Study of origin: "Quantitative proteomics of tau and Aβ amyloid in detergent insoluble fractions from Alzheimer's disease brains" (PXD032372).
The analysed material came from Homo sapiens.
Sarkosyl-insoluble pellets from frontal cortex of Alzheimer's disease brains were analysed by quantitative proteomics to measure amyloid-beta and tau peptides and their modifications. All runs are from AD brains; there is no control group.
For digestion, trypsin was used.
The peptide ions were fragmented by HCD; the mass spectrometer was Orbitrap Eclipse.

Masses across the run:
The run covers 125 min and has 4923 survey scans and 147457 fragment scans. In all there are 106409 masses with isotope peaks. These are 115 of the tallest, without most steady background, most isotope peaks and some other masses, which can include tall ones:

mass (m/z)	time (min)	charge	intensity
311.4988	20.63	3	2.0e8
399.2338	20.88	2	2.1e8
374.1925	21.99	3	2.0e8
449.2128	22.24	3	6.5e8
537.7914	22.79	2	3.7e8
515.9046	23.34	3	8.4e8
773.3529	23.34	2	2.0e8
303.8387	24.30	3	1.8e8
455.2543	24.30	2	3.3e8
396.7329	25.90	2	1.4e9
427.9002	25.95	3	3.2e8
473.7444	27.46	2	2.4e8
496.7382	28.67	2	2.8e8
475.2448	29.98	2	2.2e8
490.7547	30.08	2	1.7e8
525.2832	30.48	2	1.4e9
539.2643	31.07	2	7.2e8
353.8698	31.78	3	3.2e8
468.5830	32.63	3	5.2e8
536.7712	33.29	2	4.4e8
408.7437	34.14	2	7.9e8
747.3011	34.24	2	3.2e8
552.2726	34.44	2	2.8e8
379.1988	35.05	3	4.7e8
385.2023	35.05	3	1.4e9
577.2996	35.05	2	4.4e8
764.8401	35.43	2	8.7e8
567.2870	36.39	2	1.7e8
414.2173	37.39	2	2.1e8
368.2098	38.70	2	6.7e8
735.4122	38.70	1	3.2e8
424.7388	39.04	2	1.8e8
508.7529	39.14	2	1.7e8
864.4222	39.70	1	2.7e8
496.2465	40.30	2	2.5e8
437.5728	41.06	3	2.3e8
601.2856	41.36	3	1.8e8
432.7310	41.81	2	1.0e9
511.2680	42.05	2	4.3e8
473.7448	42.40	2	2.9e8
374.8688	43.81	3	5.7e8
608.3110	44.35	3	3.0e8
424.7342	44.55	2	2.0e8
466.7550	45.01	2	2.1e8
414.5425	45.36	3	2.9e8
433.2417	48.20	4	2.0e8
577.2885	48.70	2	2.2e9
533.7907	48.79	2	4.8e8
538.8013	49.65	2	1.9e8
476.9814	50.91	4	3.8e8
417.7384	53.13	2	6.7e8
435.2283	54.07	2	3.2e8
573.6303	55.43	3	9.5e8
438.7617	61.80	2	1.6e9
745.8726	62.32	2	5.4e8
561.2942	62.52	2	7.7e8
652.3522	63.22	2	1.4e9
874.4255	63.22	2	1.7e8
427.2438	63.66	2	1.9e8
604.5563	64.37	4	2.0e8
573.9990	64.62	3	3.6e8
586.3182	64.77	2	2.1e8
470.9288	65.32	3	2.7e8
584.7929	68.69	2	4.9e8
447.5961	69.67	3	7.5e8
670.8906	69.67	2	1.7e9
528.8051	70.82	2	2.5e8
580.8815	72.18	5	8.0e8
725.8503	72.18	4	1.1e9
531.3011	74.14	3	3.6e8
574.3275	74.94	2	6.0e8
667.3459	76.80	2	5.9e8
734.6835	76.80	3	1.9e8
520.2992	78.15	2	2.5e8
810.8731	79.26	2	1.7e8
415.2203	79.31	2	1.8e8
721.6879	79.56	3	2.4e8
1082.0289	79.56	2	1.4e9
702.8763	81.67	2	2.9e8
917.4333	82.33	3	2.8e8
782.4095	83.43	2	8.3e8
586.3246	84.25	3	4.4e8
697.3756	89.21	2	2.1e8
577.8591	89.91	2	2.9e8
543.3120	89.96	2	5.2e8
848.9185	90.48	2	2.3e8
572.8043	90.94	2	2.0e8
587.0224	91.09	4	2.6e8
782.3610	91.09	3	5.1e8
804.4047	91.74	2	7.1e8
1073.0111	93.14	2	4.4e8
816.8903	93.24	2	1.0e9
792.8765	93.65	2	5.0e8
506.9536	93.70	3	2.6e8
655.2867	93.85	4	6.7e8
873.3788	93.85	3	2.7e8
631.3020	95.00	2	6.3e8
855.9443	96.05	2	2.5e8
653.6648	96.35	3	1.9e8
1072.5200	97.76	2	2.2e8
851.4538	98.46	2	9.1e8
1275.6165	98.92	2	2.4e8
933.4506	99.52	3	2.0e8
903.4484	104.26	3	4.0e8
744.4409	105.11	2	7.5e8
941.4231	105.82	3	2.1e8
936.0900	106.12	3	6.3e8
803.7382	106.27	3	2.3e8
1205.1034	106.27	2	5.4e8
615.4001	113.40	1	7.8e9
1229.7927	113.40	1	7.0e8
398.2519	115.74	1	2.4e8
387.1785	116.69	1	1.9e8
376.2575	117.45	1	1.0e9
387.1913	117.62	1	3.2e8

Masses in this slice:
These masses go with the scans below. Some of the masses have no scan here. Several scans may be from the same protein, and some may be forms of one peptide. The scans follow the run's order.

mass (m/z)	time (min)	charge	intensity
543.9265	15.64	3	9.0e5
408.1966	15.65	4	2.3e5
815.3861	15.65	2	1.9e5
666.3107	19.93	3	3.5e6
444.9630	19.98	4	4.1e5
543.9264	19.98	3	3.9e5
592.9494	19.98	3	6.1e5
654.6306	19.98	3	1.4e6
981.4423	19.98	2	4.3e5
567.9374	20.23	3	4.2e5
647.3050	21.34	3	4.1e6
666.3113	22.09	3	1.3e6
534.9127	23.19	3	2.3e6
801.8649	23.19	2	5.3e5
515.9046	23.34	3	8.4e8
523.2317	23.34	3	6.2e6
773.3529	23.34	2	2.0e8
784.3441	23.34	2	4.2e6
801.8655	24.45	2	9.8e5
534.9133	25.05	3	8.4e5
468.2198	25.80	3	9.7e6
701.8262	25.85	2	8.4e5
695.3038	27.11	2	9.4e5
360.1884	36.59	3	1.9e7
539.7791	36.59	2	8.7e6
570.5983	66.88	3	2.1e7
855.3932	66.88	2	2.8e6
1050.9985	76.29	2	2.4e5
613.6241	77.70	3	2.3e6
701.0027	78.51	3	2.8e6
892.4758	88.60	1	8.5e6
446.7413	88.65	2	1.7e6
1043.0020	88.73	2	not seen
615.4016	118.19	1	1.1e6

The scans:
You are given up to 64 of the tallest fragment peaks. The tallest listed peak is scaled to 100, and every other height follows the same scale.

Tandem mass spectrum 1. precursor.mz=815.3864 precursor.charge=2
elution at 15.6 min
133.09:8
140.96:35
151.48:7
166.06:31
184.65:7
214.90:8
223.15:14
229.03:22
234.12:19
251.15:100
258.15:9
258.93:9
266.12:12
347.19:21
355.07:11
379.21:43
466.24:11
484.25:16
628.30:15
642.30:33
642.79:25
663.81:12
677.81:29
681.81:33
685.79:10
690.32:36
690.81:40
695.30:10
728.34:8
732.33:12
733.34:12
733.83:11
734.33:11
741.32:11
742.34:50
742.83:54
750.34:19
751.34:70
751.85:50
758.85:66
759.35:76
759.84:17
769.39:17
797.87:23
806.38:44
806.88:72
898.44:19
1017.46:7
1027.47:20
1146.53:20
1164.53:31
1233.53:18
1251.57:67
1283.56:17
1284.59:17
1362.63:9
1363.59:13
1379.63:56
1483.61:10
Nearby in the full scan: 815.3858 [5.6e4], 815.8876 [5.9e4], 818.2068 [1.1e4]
Leading candidate: LHQSHEEREHAEK
Match confidence: 0.99
From: Ferritin heavy chain (FTH1, P02794)
Annotated peaks: 223.15 [a2], 251.15 [b2], 258.15 [y2-H2O], 266.12 [internal-HQ], 347.19 [y3], 379.21 [b3], 466.24 [b4], 484.25 [y4], 642.30 [b10++], 677.81 [b11++], 681.81 [y11-NH3++], 690.32 [y11++], 690.81 [y11++ isotope], 733.83 [b12-NH3++], 734.33 [b12-NH3++ isotope], 742.34 [b12++], 742.83 [b12++ isotope], 750.34 [y12-NH3++], 758.85 [y12++], 759.35 [y12++ isotope], 769.39 [y6], 806.38 [p-H2O++], 806.88 [p-NH3++], 898.44 [y7], 1027.47 [y8], 1146.53 [b9], 1164.53 [y9], 1251.57 [y10], 1379.63 [y11]

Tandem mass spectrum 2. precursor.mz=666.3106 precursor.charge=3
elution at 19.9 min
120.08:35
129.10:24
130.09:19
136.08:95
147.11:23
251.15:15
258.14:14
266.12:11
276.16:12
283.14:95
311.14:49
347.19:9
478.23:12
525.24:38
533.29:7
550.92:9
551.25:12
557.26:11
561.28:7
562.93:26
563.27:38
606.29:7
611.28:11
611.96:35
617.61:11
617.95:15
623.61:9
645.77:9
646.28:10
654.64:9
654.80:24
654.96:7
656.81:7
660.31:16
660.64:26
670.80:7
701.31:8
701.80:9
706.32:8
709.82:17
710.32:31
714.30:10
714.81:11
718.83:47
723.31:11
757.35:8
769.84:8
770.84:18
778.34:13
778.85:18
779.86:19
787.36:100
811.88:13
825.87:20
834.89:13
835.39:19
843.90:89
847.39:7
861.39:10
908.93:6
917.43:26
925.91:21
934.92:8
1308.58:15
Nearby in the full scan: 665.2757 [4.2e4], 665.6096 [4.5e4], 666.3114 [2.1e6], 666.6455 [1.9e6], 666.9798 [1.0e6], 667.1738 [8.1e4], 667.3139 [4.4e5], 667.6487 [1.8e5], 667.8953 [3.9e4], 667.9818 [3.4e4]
Leading candidate: YFLHQSHEERE[Carbamidomethyl]HAEK
Match confidence: 0.20
Competing matches: YFLHQSHEE[Carbamidomethyl]REHAEK (confidence 0.20); YFLHQSHEEREH[Carbamidomethyl]AEK (confidence 0.20); YFLHQSH[Carbamidomethyl]EEREHAEK (confidence 0.05)
The fragments leave the site open.
From: Ferritin heavy chain (FTH1, P02794), if the peptide is right
Annotated peaks for the leading candidate: 120.08 [imm(F)], 129.10 [y1-H2O], 130.09 [y1-NH3], 136.08 [imm(Y)], 147.11 [y1], 251.15 [internal-LH], 258.14 [y2-H2O], 266.12 [internal-HQ], 276.16 [y2], 283.14 [a2], 311.14 [b2], 347.19 [y3], 478.23 [y7++], 525.24 [y12+++], 533.29 [a4], 561.28 [b4], 562.93 [y13+++], 563.27 [y13+++ isotope], 611.28 [y9++], 611.96 [y14+++], 646.28 [y10-NH3++], 654.80 [y10++], 660.31 [p-H2O+++], 660.64 [p-NH3+++], 709.82 [y11-H2O++], 710.32 [y11-NH3++], 718.83 [y11++], 757.35 [b11++], 778.34 [y12-H2O++], 778.85 [y12-NH3++], 787.36 [y12++], 825.87 [b12++], 834.89 [y13-H2O++], 835.39 [y13-NH3++], 843.90 [y13++], 861.39 [b13++], 908.93 [y14-NH3++], 917.43 [y14++], 925.91 [b14++], 1308.58 [y10]

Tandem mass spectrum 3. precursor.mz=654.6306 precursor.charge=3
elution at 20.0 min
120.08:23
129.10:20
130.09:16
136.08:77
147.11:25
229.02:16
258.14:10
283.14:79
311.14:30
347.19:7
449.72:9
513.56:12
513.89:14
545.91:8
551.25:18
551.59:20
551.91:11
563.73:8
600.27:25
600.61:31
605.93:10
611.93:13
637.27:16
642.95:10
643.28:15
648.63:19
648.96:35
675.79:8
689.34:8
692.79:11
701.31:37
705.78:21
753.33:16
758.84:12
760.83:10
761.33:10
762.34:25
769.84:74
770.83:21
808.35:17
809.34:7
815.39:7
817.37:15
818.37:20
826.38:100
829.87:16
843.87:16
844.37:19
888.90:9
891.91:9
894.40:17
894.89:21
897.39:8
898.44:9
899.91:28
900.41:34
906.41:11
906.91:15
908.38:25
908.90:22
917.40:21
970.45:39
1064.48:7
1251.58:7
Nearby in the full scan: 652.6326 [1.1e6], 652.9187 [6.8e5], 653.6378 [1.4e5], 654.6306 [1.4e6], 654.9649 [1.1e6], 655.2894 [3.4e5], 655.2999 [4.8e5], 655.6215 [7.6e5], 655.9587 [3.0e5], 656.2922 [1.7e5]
Relative to scan 1, the neutral mass is about 332.11 Da heavier. Recurring here: scan 1's y3 and y7. Moved by the same mass, divided by the ion's charge: scan 1's b10++ to 808.35 (b12++ here), b11++ to 843.87 (b13++ here), b12++ to 908.38 (b14++ here).
Leading candidate: YFLHQSHEEREHAEK, carrying a sodium ion in place of a proton (+21.982 Da) at an undetermined site
Match confidence: 0.90
From: Ferritin heavy chain (FTH1, P02794)
Annotated peaks: 120.08 [imm(F)], 129.10 [y1-H2O], 130.09 [y1-NH3], 136.08 [imm(Y)], 147.11 [y1], 258.14 [y2-H2O], 283.14 [a2], 311.14 [b2], 347.19 [y3], 449.72 [y7++], 513.56 [y12+++], 513.89 [y12+++ isotope], 551.25 [y13+++], 551.59 [y13+++ isotope], 600.27 [y14+++], 600.61 [y14+++ isotope], 648.63 [p-H2O+++], 648.96 [p-NH3+++], 689.34 [b5], 692.79 [y11-NH3++], 701.31 [y11++], 760.83 [y12-H2O++], 761.33 [y12-NH3++], 769.84 [y12++], 808.35 [b12++], 817.37 [y13-H2O++], 826.38 [y13++], 843.87 [b13++], 844.37 [b13++ isotope], 898.44 [y7], 899.91 [y14++], 900.41 [y14++ isotope], 908.38 [b14++]

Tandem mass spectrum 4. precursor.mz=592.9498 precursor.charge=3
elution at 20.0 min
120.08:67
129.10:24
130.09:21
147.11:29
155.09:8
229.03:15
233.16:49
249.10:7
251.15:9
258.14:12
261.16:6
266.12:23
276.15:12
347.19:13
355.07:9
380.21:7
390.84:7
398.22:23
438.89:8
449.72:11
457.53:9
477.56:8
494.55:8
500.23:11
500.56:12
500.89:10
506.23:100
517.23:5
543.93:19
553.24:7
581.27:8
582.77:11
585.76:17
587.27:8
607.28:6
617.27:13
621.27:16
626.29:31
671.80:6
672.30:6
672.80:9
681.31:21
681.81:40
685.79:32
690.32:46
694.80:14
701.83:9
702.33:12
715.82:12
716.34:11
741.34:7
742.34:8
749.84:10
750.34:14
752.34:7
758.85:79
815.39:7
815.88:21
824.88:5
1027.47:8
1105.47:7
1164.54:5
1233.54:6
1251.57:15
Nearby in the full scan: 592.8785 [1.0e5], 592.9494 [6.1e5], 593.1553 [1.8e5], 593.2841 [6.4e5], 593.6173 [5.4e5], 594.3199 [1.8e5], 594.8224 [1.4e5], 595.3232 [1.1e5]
Against scan 1, the neutral mass is about 147.07 Da heavier. The peaks in common include scan 1's y3, y8, y10, y11++ and y12++. Moved by the same mass, divided by the ion's charge: that scan's b2 to 398.22 (b3 here), b10++ to 715.82 (b11++ here).
Leading candidate: FLHQSHEEREHAEK
Match confidence: 0.99
From: Ferritin heavy chain (FTH1, P02794)
Annotated peaks: 120.08 [imm(F)], 129.10 [y1-H2O], 130.09 [y1-NH3], 147.11 [y1], 233.16 [a2], 251.15 [internal-LH], 258.14 [y2-H2O], 261.16 [b2], 266.12 [internal-HQ], 276.15 [y2], 347.19 [y3], 380.21 [b3-H2O], 398.22 [b3], 449.72 [y7++], 506.23 [y12+++], 543.93 [y13+++], 582.77 [b9++], 587.27 [p-NH3+++], 626.29 [y10++], 681.31 [y11-H2O++], 681.81 [y11-NH3++], 690.32 [y11++], 715.82 [b11++], 742.34 [b12-H2O++], 749.84 [y12-H2O++], 750.34 [y12-NH3++], 758.85 [y12++], 815.39 [y13++], 1027.47 [y8], 1251.57 [y10]

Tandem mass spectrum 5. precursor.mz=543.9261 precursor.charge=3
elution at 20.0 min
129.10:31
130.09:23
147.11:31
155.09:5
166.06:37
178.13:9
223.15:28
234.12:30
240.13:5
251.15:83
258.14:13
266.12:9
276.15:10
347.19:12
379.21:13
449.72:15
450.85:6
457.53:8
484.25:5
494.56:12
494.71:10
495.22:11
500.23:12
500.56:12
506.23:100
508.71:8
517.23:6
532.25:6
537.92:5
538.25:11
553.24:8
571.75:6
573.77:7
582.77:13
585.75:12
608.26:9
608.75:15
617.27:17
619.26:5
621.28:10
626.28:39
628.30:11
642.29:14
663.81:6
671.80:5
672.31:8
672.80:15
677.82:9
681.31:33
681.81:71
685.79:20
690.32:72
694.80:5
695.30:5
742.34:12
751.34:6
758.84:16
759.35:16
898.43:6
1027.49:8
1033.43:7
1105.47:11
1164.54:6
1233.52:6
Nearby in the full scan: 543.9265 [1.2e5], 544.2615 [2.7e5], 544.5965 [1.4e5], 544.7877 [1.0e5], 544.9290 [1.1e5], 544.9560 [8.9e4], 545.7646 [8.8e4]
The same neutral mass as scan 1, at another charge, but 4 min later. Shared peaks include scan 1's b12++, y3, y4, y7, y8, y9, y11++ and y12++.
Leading candidate: LHQSHEEREHAEK
Match confidence: 0.99
From: Ferritin heavy chain (FTH1, P02794)
Annotated peaks: 129.10 [y1-H2O], 130.09 [y1-NH3], 147.11 [y1], 223.15 [a2], 251.15 [b2], 258.14 [y2-H2O], 266.12 [internal-HQ], 276.15 [y2], 347.19 [y3], 379.21 [b3], 449.72 [y7++], 484.25 [y4], 506.23 [y12+++], 537.92 [p-H2O+++], 538.25 [p-NH3+++], 573.77 [b9++], 582.77 [y9++], 626.28 [y10++], 642.29 [b10++], 677.82 [b11++], 681.31 [y11-H2O++], 681.81 [y11-NH3++], 690.32 [y11++], 742.34 [b12++], 758.84 [y12++], 759.35 [y12++ isotope], 898.43 [y7], 1027.49 [y8], 1164.54 [y9]

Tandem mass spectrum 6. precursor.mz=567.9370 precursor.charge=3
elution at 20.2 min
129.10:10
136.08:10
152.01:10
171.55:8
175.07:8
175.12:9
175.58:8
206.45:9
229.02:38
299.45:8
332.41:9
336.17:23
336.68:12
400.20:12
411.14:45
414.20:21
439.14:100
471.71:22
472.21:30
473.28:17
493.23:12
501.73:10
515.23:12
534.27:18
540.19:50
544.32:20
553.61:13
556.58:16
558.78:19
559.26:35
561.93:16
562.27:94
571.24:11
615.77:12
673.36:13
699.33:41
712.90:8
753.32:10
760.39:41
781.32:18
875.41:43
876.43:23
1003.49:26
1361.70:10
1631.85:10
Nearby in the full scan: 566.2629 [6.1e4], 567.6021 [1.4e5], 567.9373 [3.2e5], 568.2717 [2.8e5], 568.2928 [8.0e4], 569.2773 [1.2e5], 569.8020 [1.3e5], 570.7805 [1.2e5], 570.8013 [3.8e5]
Leading candidate: RQNYHQDSEAAINR
Match confidence: 0.99
From: Ferritin heavy chain (FTH1, P02794)
Annotated peaks: 136.08 [imm(Y)], 175.12 [y1], 414.20 [b6++], 471.71 [b7++], 473.28 [y4], 493.23 [y9-H2O++], 515.23 [b8++], 534.27 [a4], 544.32 [y5], 561.93 [p-H2O+++], 562.27 [b4], 571.24 [b9-NH3++], 673.36 [y6], 699.33 [b5], 760.39 [y7], 875.41 [y8], 1003.49 [y9]

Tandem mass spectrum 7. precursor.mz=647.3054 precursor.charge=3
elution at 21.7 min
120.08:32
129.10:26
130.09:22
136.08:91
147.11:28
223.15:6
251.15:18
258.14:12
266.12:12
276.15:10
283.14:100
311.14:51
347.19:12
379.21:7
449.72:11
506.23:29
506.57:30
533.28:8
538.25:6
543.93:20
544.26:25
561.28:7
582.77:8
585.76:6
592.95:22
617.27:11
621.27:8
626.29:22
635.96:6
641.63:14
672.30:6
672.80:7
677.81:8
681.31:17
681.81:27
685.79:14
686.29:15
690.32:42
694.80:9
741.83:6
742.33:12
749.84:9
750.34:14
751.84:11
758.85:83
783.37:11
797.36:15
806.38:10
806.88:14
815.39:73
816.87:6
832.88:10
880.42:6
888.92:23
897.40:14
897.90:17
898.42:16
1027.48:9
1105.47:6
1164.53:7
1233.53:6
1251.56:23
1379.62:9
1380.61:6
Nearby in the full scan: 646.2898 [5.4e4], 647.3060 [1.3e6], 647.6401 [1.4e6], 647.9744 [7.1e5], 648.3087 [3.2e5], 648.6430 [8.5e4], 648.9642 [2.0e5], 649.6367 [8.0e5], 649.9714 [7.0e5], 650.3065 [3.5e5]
Relative to scan 3, this peptide measures about 21.98 Da lighter. Recurring here: that scan's b2, y1, y3 and y7++. Moved by the same mass, divided by the ion's charge: that scan's b12++ to 797.36, b13++ to 832.88, b14++ to 897.40, y11++ to 690.32, y12++ to 758.85.
Leading candidate: YFLHQSHEEREHAEK
Match confidence: 0.99
From: Ferritin heavy chain (FTH1, P02794)
Annotated peaks: 120.08 [imm(F)], 129.10 [y1-H2O], 130.09 [y1-NH3], 136.08 [imm(Y)], 147.11 [y1], 223.15 [internal-LH-CO], 251.15 [internal-LH], 258.14 [y2-H2O], 266.12 [internal-HQ], 276.15 [y2], 283.14 [a2], 311.14 [b2], 347.19 [y3], 379.21 [internal-LHQ], 449.72 [y7++], 506.23 [y12+++], 506.57 [y12+++ isotope], 533.28 [a4], 543.93 [y13+++], 544.26 [y13+++ isotope], 561.28 [b4], 582.77 [y9++], 592.95 [y14+++], 626.29 [y10++], 641.63 [p-NH3+++], 681.31 [y11-H2O++], 681.81 [y11-NH3++], 690.32 [y11++], 749.84 [y12-H2O++], 750.34 [y12-NH3++], 758.85 [y12++], 797.36 [b12++], 806.38 [y13-H2O++], 806.88 [y13-NH3++], 815.39 [y13++], 832.88 [b13++], 880.42 [y7-H2O], 888.92 [y14++], 897.40 [b14++], 897.90 [b14++ isotope], 1027.48 [y8], 1164.53 [y9], 1251.56 [y10], 1379.62 [y11]

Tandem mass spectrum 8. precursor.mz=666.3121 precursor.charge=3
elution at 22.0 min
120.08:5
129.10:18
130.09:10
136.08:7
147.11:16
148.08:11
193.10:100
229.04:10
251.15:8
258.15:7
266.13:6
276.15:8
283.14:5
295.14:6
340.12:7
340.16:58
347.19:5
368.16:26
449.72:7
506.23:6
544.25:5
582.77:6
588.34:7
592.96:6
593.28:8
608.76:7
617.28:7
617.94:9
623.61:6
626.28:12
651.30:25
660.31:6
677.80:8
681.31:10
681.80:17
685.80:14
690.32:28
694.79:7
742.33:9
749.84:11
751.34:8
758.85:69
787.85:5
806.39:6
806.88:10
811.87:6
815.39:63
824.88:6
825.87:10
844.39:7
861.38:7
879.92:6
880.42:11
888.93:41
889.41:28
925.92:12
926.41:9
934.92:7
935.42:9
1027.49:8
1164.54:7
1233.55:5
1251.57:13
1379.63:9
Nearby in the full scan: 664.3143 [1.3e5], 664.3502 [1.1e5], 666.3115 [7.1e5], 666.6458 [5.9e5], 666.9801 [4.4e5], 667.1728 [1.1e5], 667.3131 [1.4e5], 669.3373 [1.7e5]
Compared with scan 7, this peptide measures about 57.02 Da heavier. Recurring here: that scan's y10, y10++, y11, y11++, y12++, y12+++, y13++ and y14++. Shifted by that mass, divided by the ion's charge: that scan's b2 to 368.16, b12++ to 825.87, b13++ to 861.38, b14++ to 925.92.
Leading candidate: [Carbamidomethyl]-YFLHQSHEEREHAEK
Match confidence: 0.75
From: Ferritin heavy chain (FTH1, P02794), if the peptide is right
Annotated peaks: 120.08 [imm(F)], 129.10 [y1-H2O], 130.09 [y1-NH3], 136.08 [imm(Y)], 147.11 [y1], 193.10 [a1], 251.15 [internal-LH], 258.15 [y2-H2O], 266.13 [internal-HQ], 276.15 [y2], 340.16 [a2], 347.19 [y3], 368.16 [b2], 449.72 [y7++], 506.23 [y12+++], 582.77 [y9++], 617.28 [y10-H2O++], 626.28 [y10++], 660.31 [p-H2O+++], 681.31 [y11-H2O++], 681.80 [y11-NH3++], 690.32 [y11++], 749.84 [y12-H2O++], 758.85 [y12++], 806.39 [y13-H2O++], 806.88 [y13-NH3++], 815.39 [y13++], 825.87 [b12++], 861.38 [b13++], 879.92 [y14-H2O++], 880.42 [y7-H2O], 888.93 [y14++], 925.92 [b14++], 1027.49 [y8], 1164.54 [y9], 1233.55 [y10-H2O], 1251.57 [y10], 1379.63 [y11]

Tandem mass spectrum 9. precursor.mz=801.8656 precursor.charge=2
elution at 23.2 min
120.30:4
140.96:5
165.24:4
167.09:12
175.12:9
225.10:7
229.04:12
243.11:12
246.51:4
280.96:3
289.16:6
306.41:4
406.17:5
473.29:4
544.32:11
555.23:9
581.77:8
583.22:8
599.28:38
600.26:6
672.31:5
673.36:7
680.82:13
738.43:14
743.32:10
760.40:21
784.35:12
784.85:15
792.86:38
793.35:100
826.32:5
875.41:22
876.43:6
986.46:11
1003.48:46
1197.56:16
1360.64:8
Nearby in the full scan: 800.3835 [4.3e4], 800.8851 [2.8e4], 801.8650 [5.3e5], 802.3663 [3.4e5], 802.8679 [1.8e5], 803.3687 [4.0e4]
Against scan 6, the neutral mass is about 99.07 Da lighter. Shared peaks include that scan's y1, y5, y6, y7 and y9. Shifted by that mass: scan 6's b5 to 600.26 (b4 here).
Leading candidate: QNYH[Carbamidomethyl]QDSEAAINR
Match confidence: 0.90
From: Ferritin heavy chain (FTH1, P02794)
Annotated peaks: 175.12 [y1], 225.10 [b2-H2O], 243.11 [b2], 289.16 [y2], 406.17 [b3], 544.32 [y5], 583.22 [b4-NH3], 599.28 [y10++], 600.26 [b4], 672.31 [y11-NH3++], 673.36 [y6], 680.82 [y11++], 760.40 [y7], 792.86 [p-H2O++], 793.35 [p-NH3++], 826.32 [b6-NH3], 986.46 [y9-NH3], 1003.48 [y9], 1197.56 [y10]

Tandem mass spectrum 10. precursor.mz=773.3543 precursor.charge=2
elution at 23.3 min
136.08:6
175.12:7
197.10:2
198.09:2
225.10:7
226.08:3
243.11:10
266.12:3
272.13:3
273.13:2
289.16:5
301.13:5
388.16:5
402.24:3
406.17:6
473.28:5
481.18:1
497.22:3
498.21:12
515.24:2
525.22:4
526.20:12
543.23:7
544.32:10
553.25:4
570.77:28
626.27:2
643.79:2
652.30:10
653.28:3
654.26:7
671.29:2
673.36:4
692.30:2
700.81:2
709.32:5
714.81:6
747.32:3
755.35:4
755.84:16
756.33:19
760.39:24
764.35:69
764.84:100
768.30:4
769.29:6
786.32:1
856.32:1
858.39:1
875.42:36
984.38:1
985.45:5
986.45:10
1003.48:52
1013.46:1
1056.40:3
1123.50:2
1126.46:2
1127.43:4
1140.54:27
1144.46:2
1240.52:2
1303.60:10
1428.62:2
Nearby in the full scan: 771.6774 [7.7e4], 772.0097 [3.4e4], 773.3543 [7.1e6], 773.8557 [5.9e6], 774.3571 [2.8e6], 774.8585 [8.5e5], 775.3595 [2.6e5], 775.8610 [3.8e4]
Against scan 9, this peptide measures about 57.02 Da lighter. Shared peaks include scan 9's b2, b3, y1, y2, y5, y6, y7 and y9. Shifted by that mass, divided by the ion's charge: that scan's b4 to 543.23, y10 to 1140.54, y10++ to 570.77, y11++ to 652.30.
Leading candidate: QNYHQDSEAAINR
Match confidence: 0.99
From: Ferritin heavy chain (FTH1, P02794)
Annotated peaks: 136.08 [imm(Y)], 175.12 [y1], 225.10 [b2-H2O], 226.08 [b2-NH3], 243.11 [b2], 266.12 [internal-HQ], 272.13 [y2-NH3], 273.13 [internal-YH-CO], 289.16 [y2], 301.13 [internal-YH], 388.16 [b3-H2O], 402.24 [y3], 406.17 [b3], 473.28 [y4], 515.24 [a4], 525.22 [b4-H2O], 526.20 [b4-NH3], 543.23 [b4], 544.32 [y5], 570.77 [y10++], 643.79 [y11-NH3++], 652.30 [y11++], 653.28 [b5-H2O], 654.26 [b5-NH3], 671.29 [b5], 673.36 [y6], 700.81 [y12-NH3++], 709.32 [y12++], 760.39 [y7], 764.35 [p-H2O++], 764.84 [p-NH3++], 768.30 [b6-H2O], 769.29 [b6-NH3], 786.32 [b6], 856.32 [b7-NH3], 858.39 [y8-NH3], 875.42 [y8], 984.38 [b8-H2O], 986.45 [y9-NH3], 1003.48 [y9], 1056.40 [b9-NH3], 1123.50 [y10-NH3], 1126.46 [b10-H2O], 1127.43 [b10-NH3], 1140.54 [y10], 1144.46 [b10], 1240.52 [b11-NH3], 1303.60 [y11]

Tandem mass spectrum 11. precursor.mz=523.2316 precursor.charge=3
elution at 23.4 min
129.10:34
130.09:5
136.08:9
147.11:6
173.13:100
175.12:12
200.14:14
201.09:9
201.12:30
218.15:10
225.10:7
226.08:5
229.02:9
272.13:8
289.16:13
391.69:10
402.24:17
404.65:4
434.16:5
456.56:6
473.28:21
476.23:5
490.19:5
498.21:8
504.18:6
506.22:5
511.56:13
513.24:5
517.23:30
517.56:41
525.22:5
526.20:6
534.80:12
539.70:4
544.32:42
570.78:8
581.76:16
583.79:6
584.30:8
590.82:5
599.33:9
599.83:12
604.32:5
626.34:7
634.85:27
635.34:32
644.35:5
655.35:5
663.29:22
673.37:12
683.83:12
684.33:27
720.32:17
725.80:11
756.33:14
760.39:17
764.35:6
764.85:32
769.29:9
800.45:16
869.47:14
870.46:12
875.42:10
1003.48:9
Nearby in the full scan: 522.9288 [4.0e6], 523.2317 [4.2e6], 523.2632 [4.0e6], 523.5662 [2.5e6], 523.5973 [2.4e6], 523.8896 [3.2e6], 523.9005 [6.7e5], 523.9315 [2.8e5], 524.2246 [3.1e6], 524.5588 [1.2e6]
Against scan 10, this peptide measures about 21.98 Da heavier. Recurring here: scan 10's y1, y2, y3, y4, y5, y6 and y7. Moved by the same mass, divided by the ion's charge: scan 10's y10++ to 581.76, y11++ to 663.29, y12++ to 720.32.
Leading candidate: QNYHQDSEAAINR, carrying a sodium ion in place of a proton (+21.982 Da) at an undetermined site
Match confidence: 0.90
From: Ferritin heavy chain (FTH1, P02794)
Annotated peaks: 136.08 [imm(Y)], 175.12 [y1], 225.10 [b2-H2O], 226.08 [b2-NH3], 272.13 [y2-NH3], 289.16 [y2], 402.24 [y3], 404.65 [b6++], 473.28 [y4], 504.18 [b8-NH3++], 513.24 [y9++], 517.23 [p-H2O+++], 517.56 [p-NH3+++], 525.22 [b4-H2O], 526.20 [b4-NH3], 539.70 [b9-NH3++], 544.32 [y5], 581.76 [y10++], 655.35 [y6-H2O], 663.29 [y11++], 673.37 [y6], 720.32 [y12++], 760.39 [y7]

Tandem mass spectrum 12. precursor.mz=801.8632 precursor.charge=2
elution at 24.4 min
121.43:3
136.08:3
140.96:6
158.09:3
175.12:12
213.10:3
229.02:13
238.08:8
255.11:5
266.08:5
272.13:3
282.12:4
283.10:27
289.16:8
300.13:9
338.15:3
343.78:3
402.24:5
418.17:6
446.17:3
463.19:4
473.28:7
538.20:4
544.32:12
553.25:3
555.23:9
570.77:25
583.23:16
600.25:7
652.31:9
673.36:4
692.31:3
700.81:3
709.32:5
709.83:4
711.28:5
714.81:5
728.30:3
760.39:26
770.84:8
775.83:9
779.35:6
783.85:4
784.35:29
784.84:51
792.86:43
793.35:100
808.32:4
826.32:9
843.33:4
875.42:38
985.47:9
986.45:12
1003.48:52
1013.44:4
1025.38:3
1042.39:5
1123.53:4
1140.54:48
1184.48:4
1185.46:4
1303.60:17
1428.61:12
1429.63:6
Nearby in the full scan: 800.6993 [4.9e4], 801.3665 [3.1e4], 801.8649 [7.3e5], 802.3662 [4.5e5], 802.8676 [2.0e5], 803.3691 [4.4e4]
Leading candidate: no reliable match

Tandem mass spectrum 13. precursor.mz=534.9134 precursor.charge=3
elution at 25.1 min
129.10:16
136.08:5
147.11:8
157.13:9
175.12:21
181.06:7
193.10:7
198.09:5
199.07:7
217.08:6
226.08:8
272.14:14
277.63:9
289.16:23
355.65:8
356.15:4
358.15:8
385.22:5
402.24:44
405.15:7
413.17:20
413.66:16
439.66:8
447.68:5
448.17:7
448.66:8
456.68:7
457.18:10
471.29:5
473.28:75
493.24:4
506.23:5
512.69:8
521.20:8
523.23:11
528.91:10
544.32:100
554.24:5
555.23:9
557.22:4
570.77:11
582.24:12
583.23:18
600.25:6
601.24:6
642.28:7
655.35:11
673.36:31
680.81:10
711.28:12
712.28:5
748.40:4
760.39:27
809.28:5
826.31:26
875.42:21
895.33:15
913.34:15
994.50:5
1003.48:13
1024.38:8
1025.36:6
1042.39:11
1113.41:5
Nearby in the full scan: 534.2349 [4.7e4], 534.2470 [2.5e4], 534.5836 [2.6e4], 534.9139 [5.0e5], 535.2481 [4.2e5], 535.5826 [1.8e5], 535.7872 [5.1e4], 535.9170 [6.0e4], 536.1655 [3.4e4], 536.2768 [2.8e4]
Same neutral mass as scan 9, at another charge, but 2 min later. Recurring here: that scan's b4, y1, y2, y5, y6, y7, y9 and y11++.
Leading candidate: QNYH[Carbamidomethyl]QDSEAAINR
Match confidence: 0.50
Competing matches: [Carbamidomethyl]-QNYHQDSEAAINR (confidence 0.10)
The fragments leave the site open.
From: Ferritin heavy chain (FTH1, P02794), if the peptide is right
Annotated peaks for the leading candidate: 136.08 [imm(Y)], 175.12 [y1], 199.07 [internal-SE-H2O], 217.08 [internal-SE], 226.08 [b2-NH3], 272.14 [y2-NH3], 289.16 [y2], 355.65 [b5-H2O++], 356.15 [b5-NH3++], 358.15 [internal-YH[Carbamidomethyl]], 385.22 [y3-NH3], 402.24 [y3], 413.17 [b6-H2O++], 413.66 [b6-NH3++], 456.68 [b7-H2O++], 457.18 [b7-NH3++], 473.28 [y4], 493.24 [y9-H2O++], 521.20 [b8-H2O++], 528.91 [p-H2O+++], 544.32 [y5], 582.24 [b4-H2O], 583.23 [b4-NH3], 600.25 [b4], 601.24 [internal-YH[Carbamidomethyl]QD], 655.35 [y6-H2O], 673.36 [y6], 680.81 [y11++], 711.28 [b5-NH3], 760.39 [y7], 826.31 [b6-NH3], 875.42 [y8], 913.34 [b7-NH3], 1003.48 [y9], 1042.39 [b8-NH3], 1113.41 [b9-NH3]

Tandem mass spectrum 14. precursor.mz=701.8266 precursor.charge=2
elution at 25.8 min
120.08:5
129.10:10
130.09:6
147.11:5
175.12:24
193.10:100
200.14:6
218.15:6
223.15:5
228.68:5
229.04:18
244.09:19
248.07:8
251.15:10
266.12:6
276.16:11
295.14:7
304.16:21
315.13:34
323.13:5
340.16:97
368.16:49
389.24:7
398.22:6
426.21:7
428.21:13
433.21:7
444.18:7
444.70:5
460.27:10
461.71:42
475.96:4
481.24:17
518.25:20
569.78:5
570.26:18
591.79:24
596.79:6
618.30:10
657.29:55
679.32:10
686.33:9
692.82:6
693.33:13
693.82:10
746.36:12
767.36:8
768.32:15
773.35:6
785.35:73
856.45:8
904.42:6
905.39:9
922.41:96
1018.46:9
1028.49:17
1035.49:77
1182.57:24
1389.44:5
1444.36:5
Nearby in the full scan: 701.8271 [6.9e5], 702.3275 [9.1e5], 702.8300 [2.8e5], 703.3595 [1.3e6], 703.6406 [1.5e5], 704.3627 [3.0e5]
Leading candidate: [Carbamidomethyl]-YFLHQSHEER
Match confidence: 0.90
From: Ferritin heavy chain (FTH1, P02794)
Annotated peaks: 120.08 [imm(F)], 175.12 [y1], 193.10 [a1], 223.15 [internal-LH-CO], 251.15 [internal-LH], 266.12 [internal-HQ], 304.16 [y2], 340.16 [a2], 368.16 [b2], 398.22 [internal-FLH], 433.21 [y3], 461.71 [y7++], 481.24 [b3], 518.25 [y8++], 570.26 [y4], 591.79 [y9++], 618.30 [b4], 657.29 [y5], 692.82 [p-H2O++], 746.36 [b5], 768.32 [y6-NH3], 785.35 [y6], 905.39 [y7-NH3], 922.41 [y7], 1018.46 [y8-NH3], 1035.49 [y8]

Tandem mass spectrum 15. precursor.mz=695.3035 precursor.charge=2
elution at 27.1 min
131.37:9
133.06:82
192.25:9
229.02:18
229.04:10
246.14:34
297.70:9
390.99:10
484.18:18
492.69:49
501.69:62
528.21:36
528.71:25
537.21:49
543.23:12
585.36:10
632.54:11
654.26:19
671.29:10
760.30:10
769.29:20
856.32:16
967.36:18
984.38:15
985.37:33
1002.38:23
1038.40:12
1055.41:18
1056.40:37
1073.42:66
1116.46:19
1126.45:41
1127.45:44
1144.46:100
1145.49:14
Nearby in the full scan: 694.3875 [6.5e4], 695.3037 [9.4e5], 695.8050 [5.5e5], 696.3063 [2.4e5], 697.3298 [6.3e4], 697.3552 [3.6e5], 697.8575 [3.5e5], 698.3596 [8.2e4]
Relative to scan 10, this peptide measures about 156.10 Da lighter. The peaks in common include that scan's b4, b5 and b10. Shifted by that mass: scan 10's y2 to 133.06 (y1 here), y3 to 246.14 (y2 here).
Leading candidate: QNYHQDSEAAIN
Match confidence: 0.99
From: Ferritin heavy chain (FTH1, P02794)
Annotated peaks: 133.06 [y1], 246.14 [y2], 492.69 [b8-H2O++], 501.69 [b8++], 528.21 [b9-H2O++], 528.71 [b9-NH3++], 537.21 [b9++], 543.23 [b4], 654.26 [b5-NH3], 671.29 [b5], 769.29 [b6-NH3], 856.32 [b7-NH3], 984.38 [b8-H2O], 985.37 [b8-NH3], 1002.38 [b8], 1055.41 [b9-H2O], 1056.40 [b9-NH3], 1073.42 [b9], 1116.46 [a10], 1126.45 [b10-H2O], 1127.45 [b10-NH3], 1144.46 [b10]

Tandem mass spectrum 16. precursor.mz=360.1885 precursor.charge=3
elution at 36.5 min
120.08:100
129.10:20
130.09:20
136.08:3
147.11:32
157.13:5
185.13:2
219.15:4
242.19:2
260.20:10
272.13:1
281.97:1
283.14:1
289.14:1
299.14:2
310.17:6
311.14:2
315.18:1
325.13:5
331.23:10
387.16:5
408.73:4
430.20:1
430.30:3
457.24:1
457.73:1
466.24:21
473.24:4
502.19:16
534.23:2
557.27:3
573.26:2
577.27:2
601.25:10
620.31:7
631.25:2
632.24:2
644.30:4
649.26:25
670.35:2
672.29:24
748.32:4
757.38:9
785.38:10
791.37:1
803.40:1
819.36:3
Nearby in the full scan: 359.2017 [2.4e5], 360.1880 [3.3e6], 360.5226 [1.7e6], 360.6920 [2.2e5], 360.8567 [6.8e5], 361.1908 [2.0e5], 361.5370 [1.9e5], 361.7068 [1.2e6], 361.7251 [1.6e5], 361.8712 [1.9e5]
Leading candidate: FDRDDVALK
Match confidence: 0.99
From: Ferritin heavy chain (FTH1, P02794)
Annotated peaks: 120.08 [imm(F)], 129.10 [y1-H2O], 130.09 [y1-NH3], 147.11 [y1], 157.13 [internal-AL-CO], 185.13 [internal-AL], 242.19 [y2-H2O], 260.20 [y2], 272.13 [internal-DR], 325.13 [b5++], 331.23 [y3], 387.16 [internal-DRD], 408.73 [y7++], 430.30 [y4], 457.24 [y8-H2O++], 457.73 [y8-NH3++], 466.24 [y8++], 502.19 [internal-DRDD], 534.23 [b4], 631.25 [b5-H2O], 632.24 [b5-NH3], 649.26 [b5], 748.32 [b6], 791.37 [a7], 819.36 [b7]

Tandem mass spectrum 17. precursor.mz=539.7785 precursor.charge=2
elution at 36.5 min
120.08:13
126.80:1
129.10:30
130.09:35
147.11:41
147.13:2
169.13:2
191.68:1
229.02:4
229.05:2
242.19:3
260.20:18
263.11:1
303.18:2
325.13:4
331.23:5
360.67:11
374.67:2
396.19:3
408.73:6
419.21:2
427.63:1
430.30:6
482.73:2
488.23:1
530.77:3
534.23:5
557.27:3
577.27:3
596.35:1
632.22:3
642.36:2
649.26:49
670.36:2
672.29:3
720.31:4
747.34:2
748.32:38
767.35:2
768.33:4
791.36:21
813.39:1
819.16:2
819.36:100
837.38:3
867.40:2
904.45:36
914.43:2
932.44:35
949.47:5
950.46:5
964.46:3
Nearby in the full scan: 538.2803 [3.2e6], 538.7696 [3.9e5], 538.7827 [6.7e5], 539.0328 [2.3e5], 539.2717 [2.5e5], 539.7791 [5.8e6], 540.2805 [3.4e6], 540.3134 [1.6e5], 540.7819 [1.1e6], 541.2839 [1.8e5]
The same neutral mass as scan 16, at another charge and at about the same time. Recurring here: that scan's b5++, b6, b7, y1, y2, y3, y4 and y7++.
Leading candidate: FDRDDVALK
Match confidence: 0.99
From: Ferritin heavy chain (FTH1, P02794)
Annotated peaks: 120.08 [imm(F)], 129.10 [y1-H2O], 130.09 [y1-NH3], 147.11 [y1], 242.19 [y2-H2O], 260.20 [y2], 263.11 [b2], 325.13 [b5++], 331.23 [y3], 374.67 [b6++], 408.73 [y7++], 419.21 [b3], 430.30 [y4], 530.77 [p-H2O++], 534.23 [b4], 632.22 [b5-NH3], 649.26 [b5], 748.32 [b6], 791.36 [a7], 819.36 [b7], 904.45 [a8], 914.43 [b8-H2O], 932.44 [b8]

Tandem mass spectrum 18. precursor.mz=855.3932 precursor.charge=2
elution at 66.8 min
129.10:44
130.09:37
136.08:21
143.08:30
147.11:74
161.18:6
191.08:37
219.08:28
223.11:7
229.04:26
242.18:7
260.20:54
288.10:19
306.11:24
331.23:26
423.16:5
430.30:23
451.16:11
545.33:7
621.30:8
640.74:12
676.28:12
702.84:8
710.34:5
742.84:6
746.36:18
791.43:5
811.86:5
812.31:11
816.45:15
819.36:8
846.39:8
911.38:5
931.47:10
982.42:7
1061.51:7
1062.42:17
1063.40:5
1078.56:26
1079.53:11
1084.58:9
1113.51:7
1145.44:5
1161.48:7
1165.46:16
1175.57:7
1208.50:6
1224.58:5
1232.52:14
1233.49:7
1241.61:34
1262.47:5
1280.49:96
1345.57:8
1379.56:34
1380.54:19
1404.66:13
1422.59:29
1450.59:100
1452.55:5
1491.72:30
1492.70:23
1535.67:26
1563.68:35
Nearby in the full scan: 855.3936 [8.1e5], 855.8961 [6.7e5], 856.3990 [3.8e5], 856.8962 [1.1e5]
Against scan 16, the neutral mass is about 631.23 Da heavier. The peaks in common include that scan's y1, y2, y3 and y4. Shifted by that mass, divided by the ion's charge: that scan's b4 to 1165.46 (b9 here), b5 to 1280.49 (b10 here), b5++ to 640.74 (b10++ here), b6 to 1379.56 (b11 here), b7 to 1450.59 (b12 here).
Leading candidate: SMSYYFDRDDVALK
Match confidence: 0.99
From: Ferritin heavy chain (FTH1, P02794)
Annotated peaks: 129.10 [y1-H2O], 130.09 [y1-NH3], 136.08 [imm(Y)], 147.11 [y1], 191.08 [a2], 219.08 [b2], 242.18 [y2-H2O], 260.20 [y2], 288.10 [b3-H2O], 306.11 [b3], 331.23 [y3], 430.30 [y4], 451.16 [b4-H2O], 545.33 [y5], 621.30 [y10++], 640.74 [b10++], 702.84 [y11++], 746.36 [y12++], 816.45 [y7], 846.39 [p-H2O++], 931.47 [y8], 1061.51 [y9-NH3], 1078.56 [y9], 1165.46 [b9], 1224.58 [y10-NH3], 1241.61 [y10], 1262.47 [b10-H2O], 1280.49 [b10], 1379.56 [b11], 1404.66 [y11], 1422.59 [a12], 1450.59 [b12], 1491.72 [y12], 1535.67 [a13], 1563.68 [b13]

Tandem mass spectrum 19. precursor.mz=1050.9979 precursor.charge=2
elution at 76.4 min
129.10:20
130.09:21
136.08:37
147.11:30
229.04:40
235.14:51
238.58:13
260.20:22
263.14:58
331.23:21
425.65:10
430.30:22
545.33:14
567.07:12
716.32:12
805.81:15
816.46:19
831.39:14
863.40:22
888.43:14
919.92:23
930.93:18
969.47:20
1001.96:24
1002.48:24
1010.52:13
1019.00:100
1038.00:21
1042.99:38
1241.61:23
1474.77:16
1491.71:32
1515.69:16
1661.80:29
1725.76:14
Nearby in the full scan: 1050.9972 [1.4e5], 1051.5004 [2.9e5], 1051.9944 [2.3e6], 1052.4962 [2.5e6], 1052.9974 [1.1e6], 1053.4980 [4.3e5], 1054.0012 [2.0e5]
Against scan 18, this peptide measures about 391.21 Da heavier. The peaks in common include that scan's y1, y2, y3, y4, y5, y7, y10 and y12.
Leading candidate: VYLSM[Oxidation]SYYFDRDDVALK
Match confidence: 0.99
From: Ferritin heavy chain (FTH1, P02794)
Annotated peaks: 129.10 [y1-H2O], 130.09 [y1-NH3], 136.08 [imm(Y)], 147.11 [y1], 235.14 [a2], 260.20 [y2], 263.14 [b2], 331.23 [y3], 430.30 [y4], 545.33 [y5], 816.46 [y7], 831.39 [y14-CH4SO++], 863.40 [y14++], 919.92 [y15++], 1019.00 [p-CH4SO++], 1241.61 [y10], 1491.71 [y12], 1725.76 [y14]

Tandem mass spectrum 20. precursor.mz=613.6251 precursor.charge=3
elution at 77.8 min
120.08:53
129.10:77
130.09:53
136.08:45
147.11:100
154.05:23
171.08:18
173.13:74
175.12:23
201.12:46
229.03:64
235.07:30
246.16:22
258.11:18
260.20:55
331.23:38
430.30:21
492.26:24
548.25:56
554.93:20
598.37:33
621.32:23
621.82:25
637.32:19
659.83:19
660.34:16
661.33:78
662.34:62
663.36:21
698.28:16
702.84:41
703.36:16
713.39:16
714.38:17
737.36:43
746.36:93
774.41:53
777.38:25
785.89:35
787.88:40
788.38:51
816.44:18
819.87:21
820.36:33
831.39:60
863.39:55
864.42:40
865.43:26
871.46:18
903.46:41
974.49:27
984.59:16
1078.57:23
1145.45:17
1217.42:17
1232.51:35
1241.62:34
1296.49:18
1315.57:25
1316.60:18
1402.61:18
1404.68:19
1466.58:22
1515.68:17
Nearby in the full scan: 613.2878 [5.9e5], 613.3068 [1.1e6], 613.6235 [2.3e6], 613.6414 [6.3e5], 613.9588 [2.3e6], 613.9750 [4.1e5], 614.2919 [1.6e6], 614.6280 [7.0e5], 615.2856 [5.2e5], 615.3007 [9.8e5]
Compared with scan 19, this peptide measures about 262.13 Da lighter. Shared peaks include scan 19's y1, y2, y3, y4, y7, y10 and y14++.
Leading candidate: LSM[Oxidation]SYYFDRDDVALK
Match confidence: 0.99
From: Ferritin heavy chain (FTH1, P02794)
Annotated peaks: 120.08 [imm(F)], 129.10 [y1-H2O], 130.09 [y1-NH3], 136.08 [imm(Y)], 147.11 [y1], 173.13 [a2], 201.12 [b2], 260.20 [y2], 331.23 [y3], 430.30 [y4], 621.32 [y10++], 621.82 [y10++ isotope], 702.84 [y11++], 737.36 [y12-H2O++], 746.36 [y12++], 787.88 [y13-CH4SO++], 788.38 [y13-CH4SO++ isotope], 816.44 [y7], 819.87 [y13++], 831.39 [y14-CH4SO++], 863.39 [y14++], 1078.57 [y9], 1241.62 [y10], 1404.68 [y11], 1515.68 [b13-CH4SO]

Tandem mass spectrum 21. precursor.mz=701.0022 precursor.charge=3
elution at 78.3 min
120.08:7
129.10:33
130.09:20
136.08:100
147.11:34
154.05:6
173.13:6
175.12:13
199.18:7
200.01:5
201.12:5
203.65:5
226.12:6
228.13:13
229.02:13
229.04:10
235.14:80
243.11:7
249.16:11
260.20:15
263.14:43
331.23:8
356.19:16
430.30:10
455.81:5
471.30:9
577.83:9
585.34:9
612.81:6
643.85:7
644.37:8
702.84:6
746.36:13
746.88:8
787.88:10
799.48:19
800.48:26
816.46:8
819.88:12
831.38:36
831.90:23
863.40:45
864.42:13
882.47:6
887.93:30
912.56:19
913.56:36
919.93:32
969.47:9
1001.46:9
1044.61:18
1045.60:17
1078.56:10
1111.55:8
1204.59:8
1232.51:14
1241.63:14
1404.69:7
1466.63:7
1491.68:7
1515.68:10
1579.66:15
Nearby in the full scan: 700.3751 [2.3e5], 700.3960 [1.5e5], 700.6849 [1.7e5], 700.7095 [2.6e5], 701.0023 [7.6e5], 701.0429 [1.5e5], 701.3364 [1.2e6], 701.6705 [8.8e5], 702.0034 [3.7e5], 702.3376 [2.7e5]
Same neutral mass as scan 19, at another charge, but 2 min later. Shared peaks include scan 19's b2, y1, y2, y3, y4, y7, y14++ and y15++.
Leading candidate: VYLSM[Oxidation]SYYFDRDDVALK
Match confidence: 0.99
From: Ferritin heavy chain (FTH1, P02794)
Annotated peaks: 120.08 [imm(F)], 129.10 [y1-H2O], 130.09 [y1-NH3], 136.08 [imm(Y)], 147.11 [y1], 173.13 [internal-LS-CO], 201.12 [internal-LS], 235.14 [a2], 260.20 [y2], 263.14 [b2], 331.23 [y3], 430.30 [y4], 612.81 [y10-NH3++], 702.84 [y11++], 746.36 [y12++], 787.88 [y13-CH4SO++], 816.46 [y7], 819.88 [y13++], 863.40 [y14++], 887.93 [y15-CH4SO++], 919.93 [y15++], 969.47 [y16-CH4SO++], 1001.46 [y16++], 1078.56 [y9], 1404.69 [y11]

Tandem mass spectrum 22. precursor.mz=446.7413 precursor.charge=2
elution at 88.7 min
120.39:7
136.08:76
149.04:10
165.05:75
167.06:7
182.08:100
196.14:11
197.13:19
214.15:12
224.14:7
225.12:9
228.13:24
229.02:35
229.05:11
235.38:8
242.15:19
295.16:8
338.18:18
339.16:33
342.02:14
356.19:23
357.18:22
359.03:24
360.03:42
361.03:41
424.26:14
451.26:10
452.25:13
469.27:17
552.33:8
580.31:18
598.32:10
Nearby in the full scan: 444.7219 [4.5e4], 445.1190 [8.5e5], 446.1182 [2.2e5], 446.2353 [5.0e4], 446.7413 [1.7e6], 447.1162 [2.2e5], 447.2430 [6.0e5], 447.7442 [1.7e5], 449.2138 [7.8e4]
Leading candidate: QINLELY
Match confidence: 0.98
From: Ferritin heavy chain (FTH1, P02794) (or a close relative)
Annotated peaks: 136.08 [imm(Y)], 182.08 [y1], 214.15 [a2], 224.14 [b2-H2O], 225.12 [b2-NH3], 228.13 [internal-IN], 242.15 [b2], 295.16 [y2], 338.18 [b3-H2O], 339.16 [b3-NH3], 356.19 [b3], 357.18 [internal-NLE], 451.26 [b4-H2O], 452.25 [b4-NH3], 469.27 [b4], 580.31 [b5-H2O], 598.32 [b5]

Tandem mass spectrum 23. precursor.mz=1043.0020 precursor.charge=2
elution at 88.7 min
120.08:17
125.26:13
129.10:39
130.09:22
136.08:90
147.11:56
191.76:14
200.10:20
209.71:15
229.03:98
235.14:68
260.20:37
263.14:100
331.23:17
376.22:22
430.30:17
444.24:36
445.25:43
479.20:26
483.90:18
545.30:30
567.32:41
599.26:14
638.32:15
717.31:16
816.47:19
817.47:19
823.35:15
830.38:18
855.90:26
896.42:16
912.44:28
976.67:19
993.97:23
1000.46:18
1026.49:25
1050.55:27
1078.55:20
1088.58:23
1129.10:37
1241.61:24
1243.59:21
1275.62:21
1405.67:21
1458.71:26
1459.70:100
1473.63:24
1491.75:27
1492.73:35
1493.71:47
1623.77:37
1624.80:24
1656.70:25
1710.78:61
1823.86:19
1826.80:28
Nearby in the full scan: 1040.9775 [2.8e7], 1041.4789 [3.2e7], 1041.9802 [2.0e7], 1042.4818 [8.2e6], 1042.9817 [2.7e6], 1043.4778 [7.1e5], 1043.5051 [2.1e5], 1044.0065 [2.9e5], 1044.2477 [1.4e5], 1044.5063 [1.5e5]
Against scan 19, the neutral mass is about 15.99 Da lighter. Shared peaks include scan 19's b2, y1, y2, y3, y4 and y10.
Leading candidate: VYLSMSYYFDRDDVALK
Match confidence: 0.99
From: Ferritin heavy chain (FTH1, P02794)
Annotated peaks: 120.08 [imm(F)], 129.10 [y1-H2O], 130.09 [y1-NH3], 136.08 [imm(Y)], 147.11 [y1], 235.14 [a2], 260.20 [y2], 263.14 [b2], 331.23 [y3], 376.22 [b3], 430.30 [y4], 445.25 [b4-H2O], 1078.55 [y9], 1241.61 [y10]

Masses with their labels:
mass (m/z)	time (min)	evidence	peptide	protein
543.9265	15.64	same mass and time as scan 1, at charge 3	LHQSHEEREHAEK	FTH1
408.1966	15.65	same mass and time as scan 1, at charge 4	LHQSHEEREHAEK	FTH1
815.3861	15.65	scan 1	LHQSHEEREHAEK	FTH1
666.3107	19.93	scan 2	YFLHQSHEERE[Carbamidomethyl]HAEK (only a guess)	FTH1, if the peptide is right
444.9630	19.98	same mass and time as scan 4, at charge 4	FLHQSHEEREHAEK	FTH1
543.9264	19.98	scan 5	LHQSHEEREHAEK	FTH1
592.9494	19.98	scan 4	FLHQSHEEREHAEK	FTH1
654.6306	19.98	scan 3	YFLHQSHEEREHAEK plus a sodium ion in place of a proton (+21.982 Da), site not determined	FTH1
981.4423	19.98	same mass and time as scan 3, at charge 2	YFLHQSHEEREHAEK plus a sodium ion in place of a proton (+21.982 Da), site not determined	FTH1
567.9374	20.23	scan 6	RQNYHQDSEAAINR	FTH1
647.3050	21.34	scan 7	YFLHQSHEEREHAEK	FTH1
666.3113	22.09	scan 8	[Carbamidomethyl]-YFLHQSHEEREHAEK (uncertain)	FTH1, if the peptide is right
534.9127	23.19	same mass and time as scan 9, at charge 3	QNYH[Carbamidomethyl]QDSEAAINR	FTH1
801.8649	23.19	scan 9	QNYH[Carbamidomethyl]QDSEAAINR	FTH1
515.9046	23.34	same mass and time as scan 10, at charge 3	QNYHQDSEAAINR	FTH1
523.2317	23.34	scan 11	QNYHQDSEAAINR + a sodium ion in place of a proton (+21.982 Da) (site open)	FTH1
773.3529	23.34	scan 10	QNYHQDSEAAINR	FTH1
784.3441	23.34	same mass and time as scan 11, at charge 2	QNYHQDSEAAINR plus a sodium ion in place of a proton (+21.982 Da), site not determined	FTH1
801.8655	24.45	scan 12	unlabelled	-
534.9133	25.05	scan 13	QNYH[Carbamidomethyl]QDSEAAINR (uncertain)	FTH1, if the peptide is right
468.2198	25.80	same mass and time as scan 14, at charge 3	[Carbamidomethyl]-YFLHQSHEER	FTH1
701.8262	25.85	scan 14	[Carbamidomethyl]-YFLHQSHEER	FTH1
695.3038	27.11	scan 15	QNYHQDSEAAIN	FTH1
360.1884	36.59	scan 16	FDRDDVALK	FTH1
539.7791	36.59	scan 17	FDRDDVALK	FTH1
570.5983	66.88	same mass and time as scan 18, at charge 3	SMSYYFDRDDVALK	FTH1
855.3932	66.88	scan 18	SMSYYFDRDDVALK	FTH1
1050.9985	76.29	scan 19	VYLSM[Oxidation]SYYFDRDDVALK	FTH1
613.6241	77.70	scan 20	LSM[Oxidation]SYYFDRDDVALK	FTH1
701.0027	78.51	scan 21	VYLSM[Oxidation]SYYFDRDDVALK	FTH1
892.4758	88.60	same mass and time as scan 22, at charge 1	QINLELY	FTH1 (or a close relative)
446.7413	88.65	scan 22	QINLELY	FTH1 (or a close relative)
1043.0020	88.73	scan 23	VYLSMSYYFDRDDVALK	FTH1
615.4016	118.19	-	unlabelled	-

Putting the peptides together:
- Scans 1, 3, 4, 5, 6, 7, 9, 10, 11, 14, 15, 16, 17, 18, 19, 20, 21, 22 and 23: 12 peptides of Ferritin heavy chain (FTH1, P02794). These scans cover residues 10-30, 34-50 and 55-69 of its 183 residues. 1 of the peptides could also come from a close relative. Scans 2, 8 and 13 may belong here too.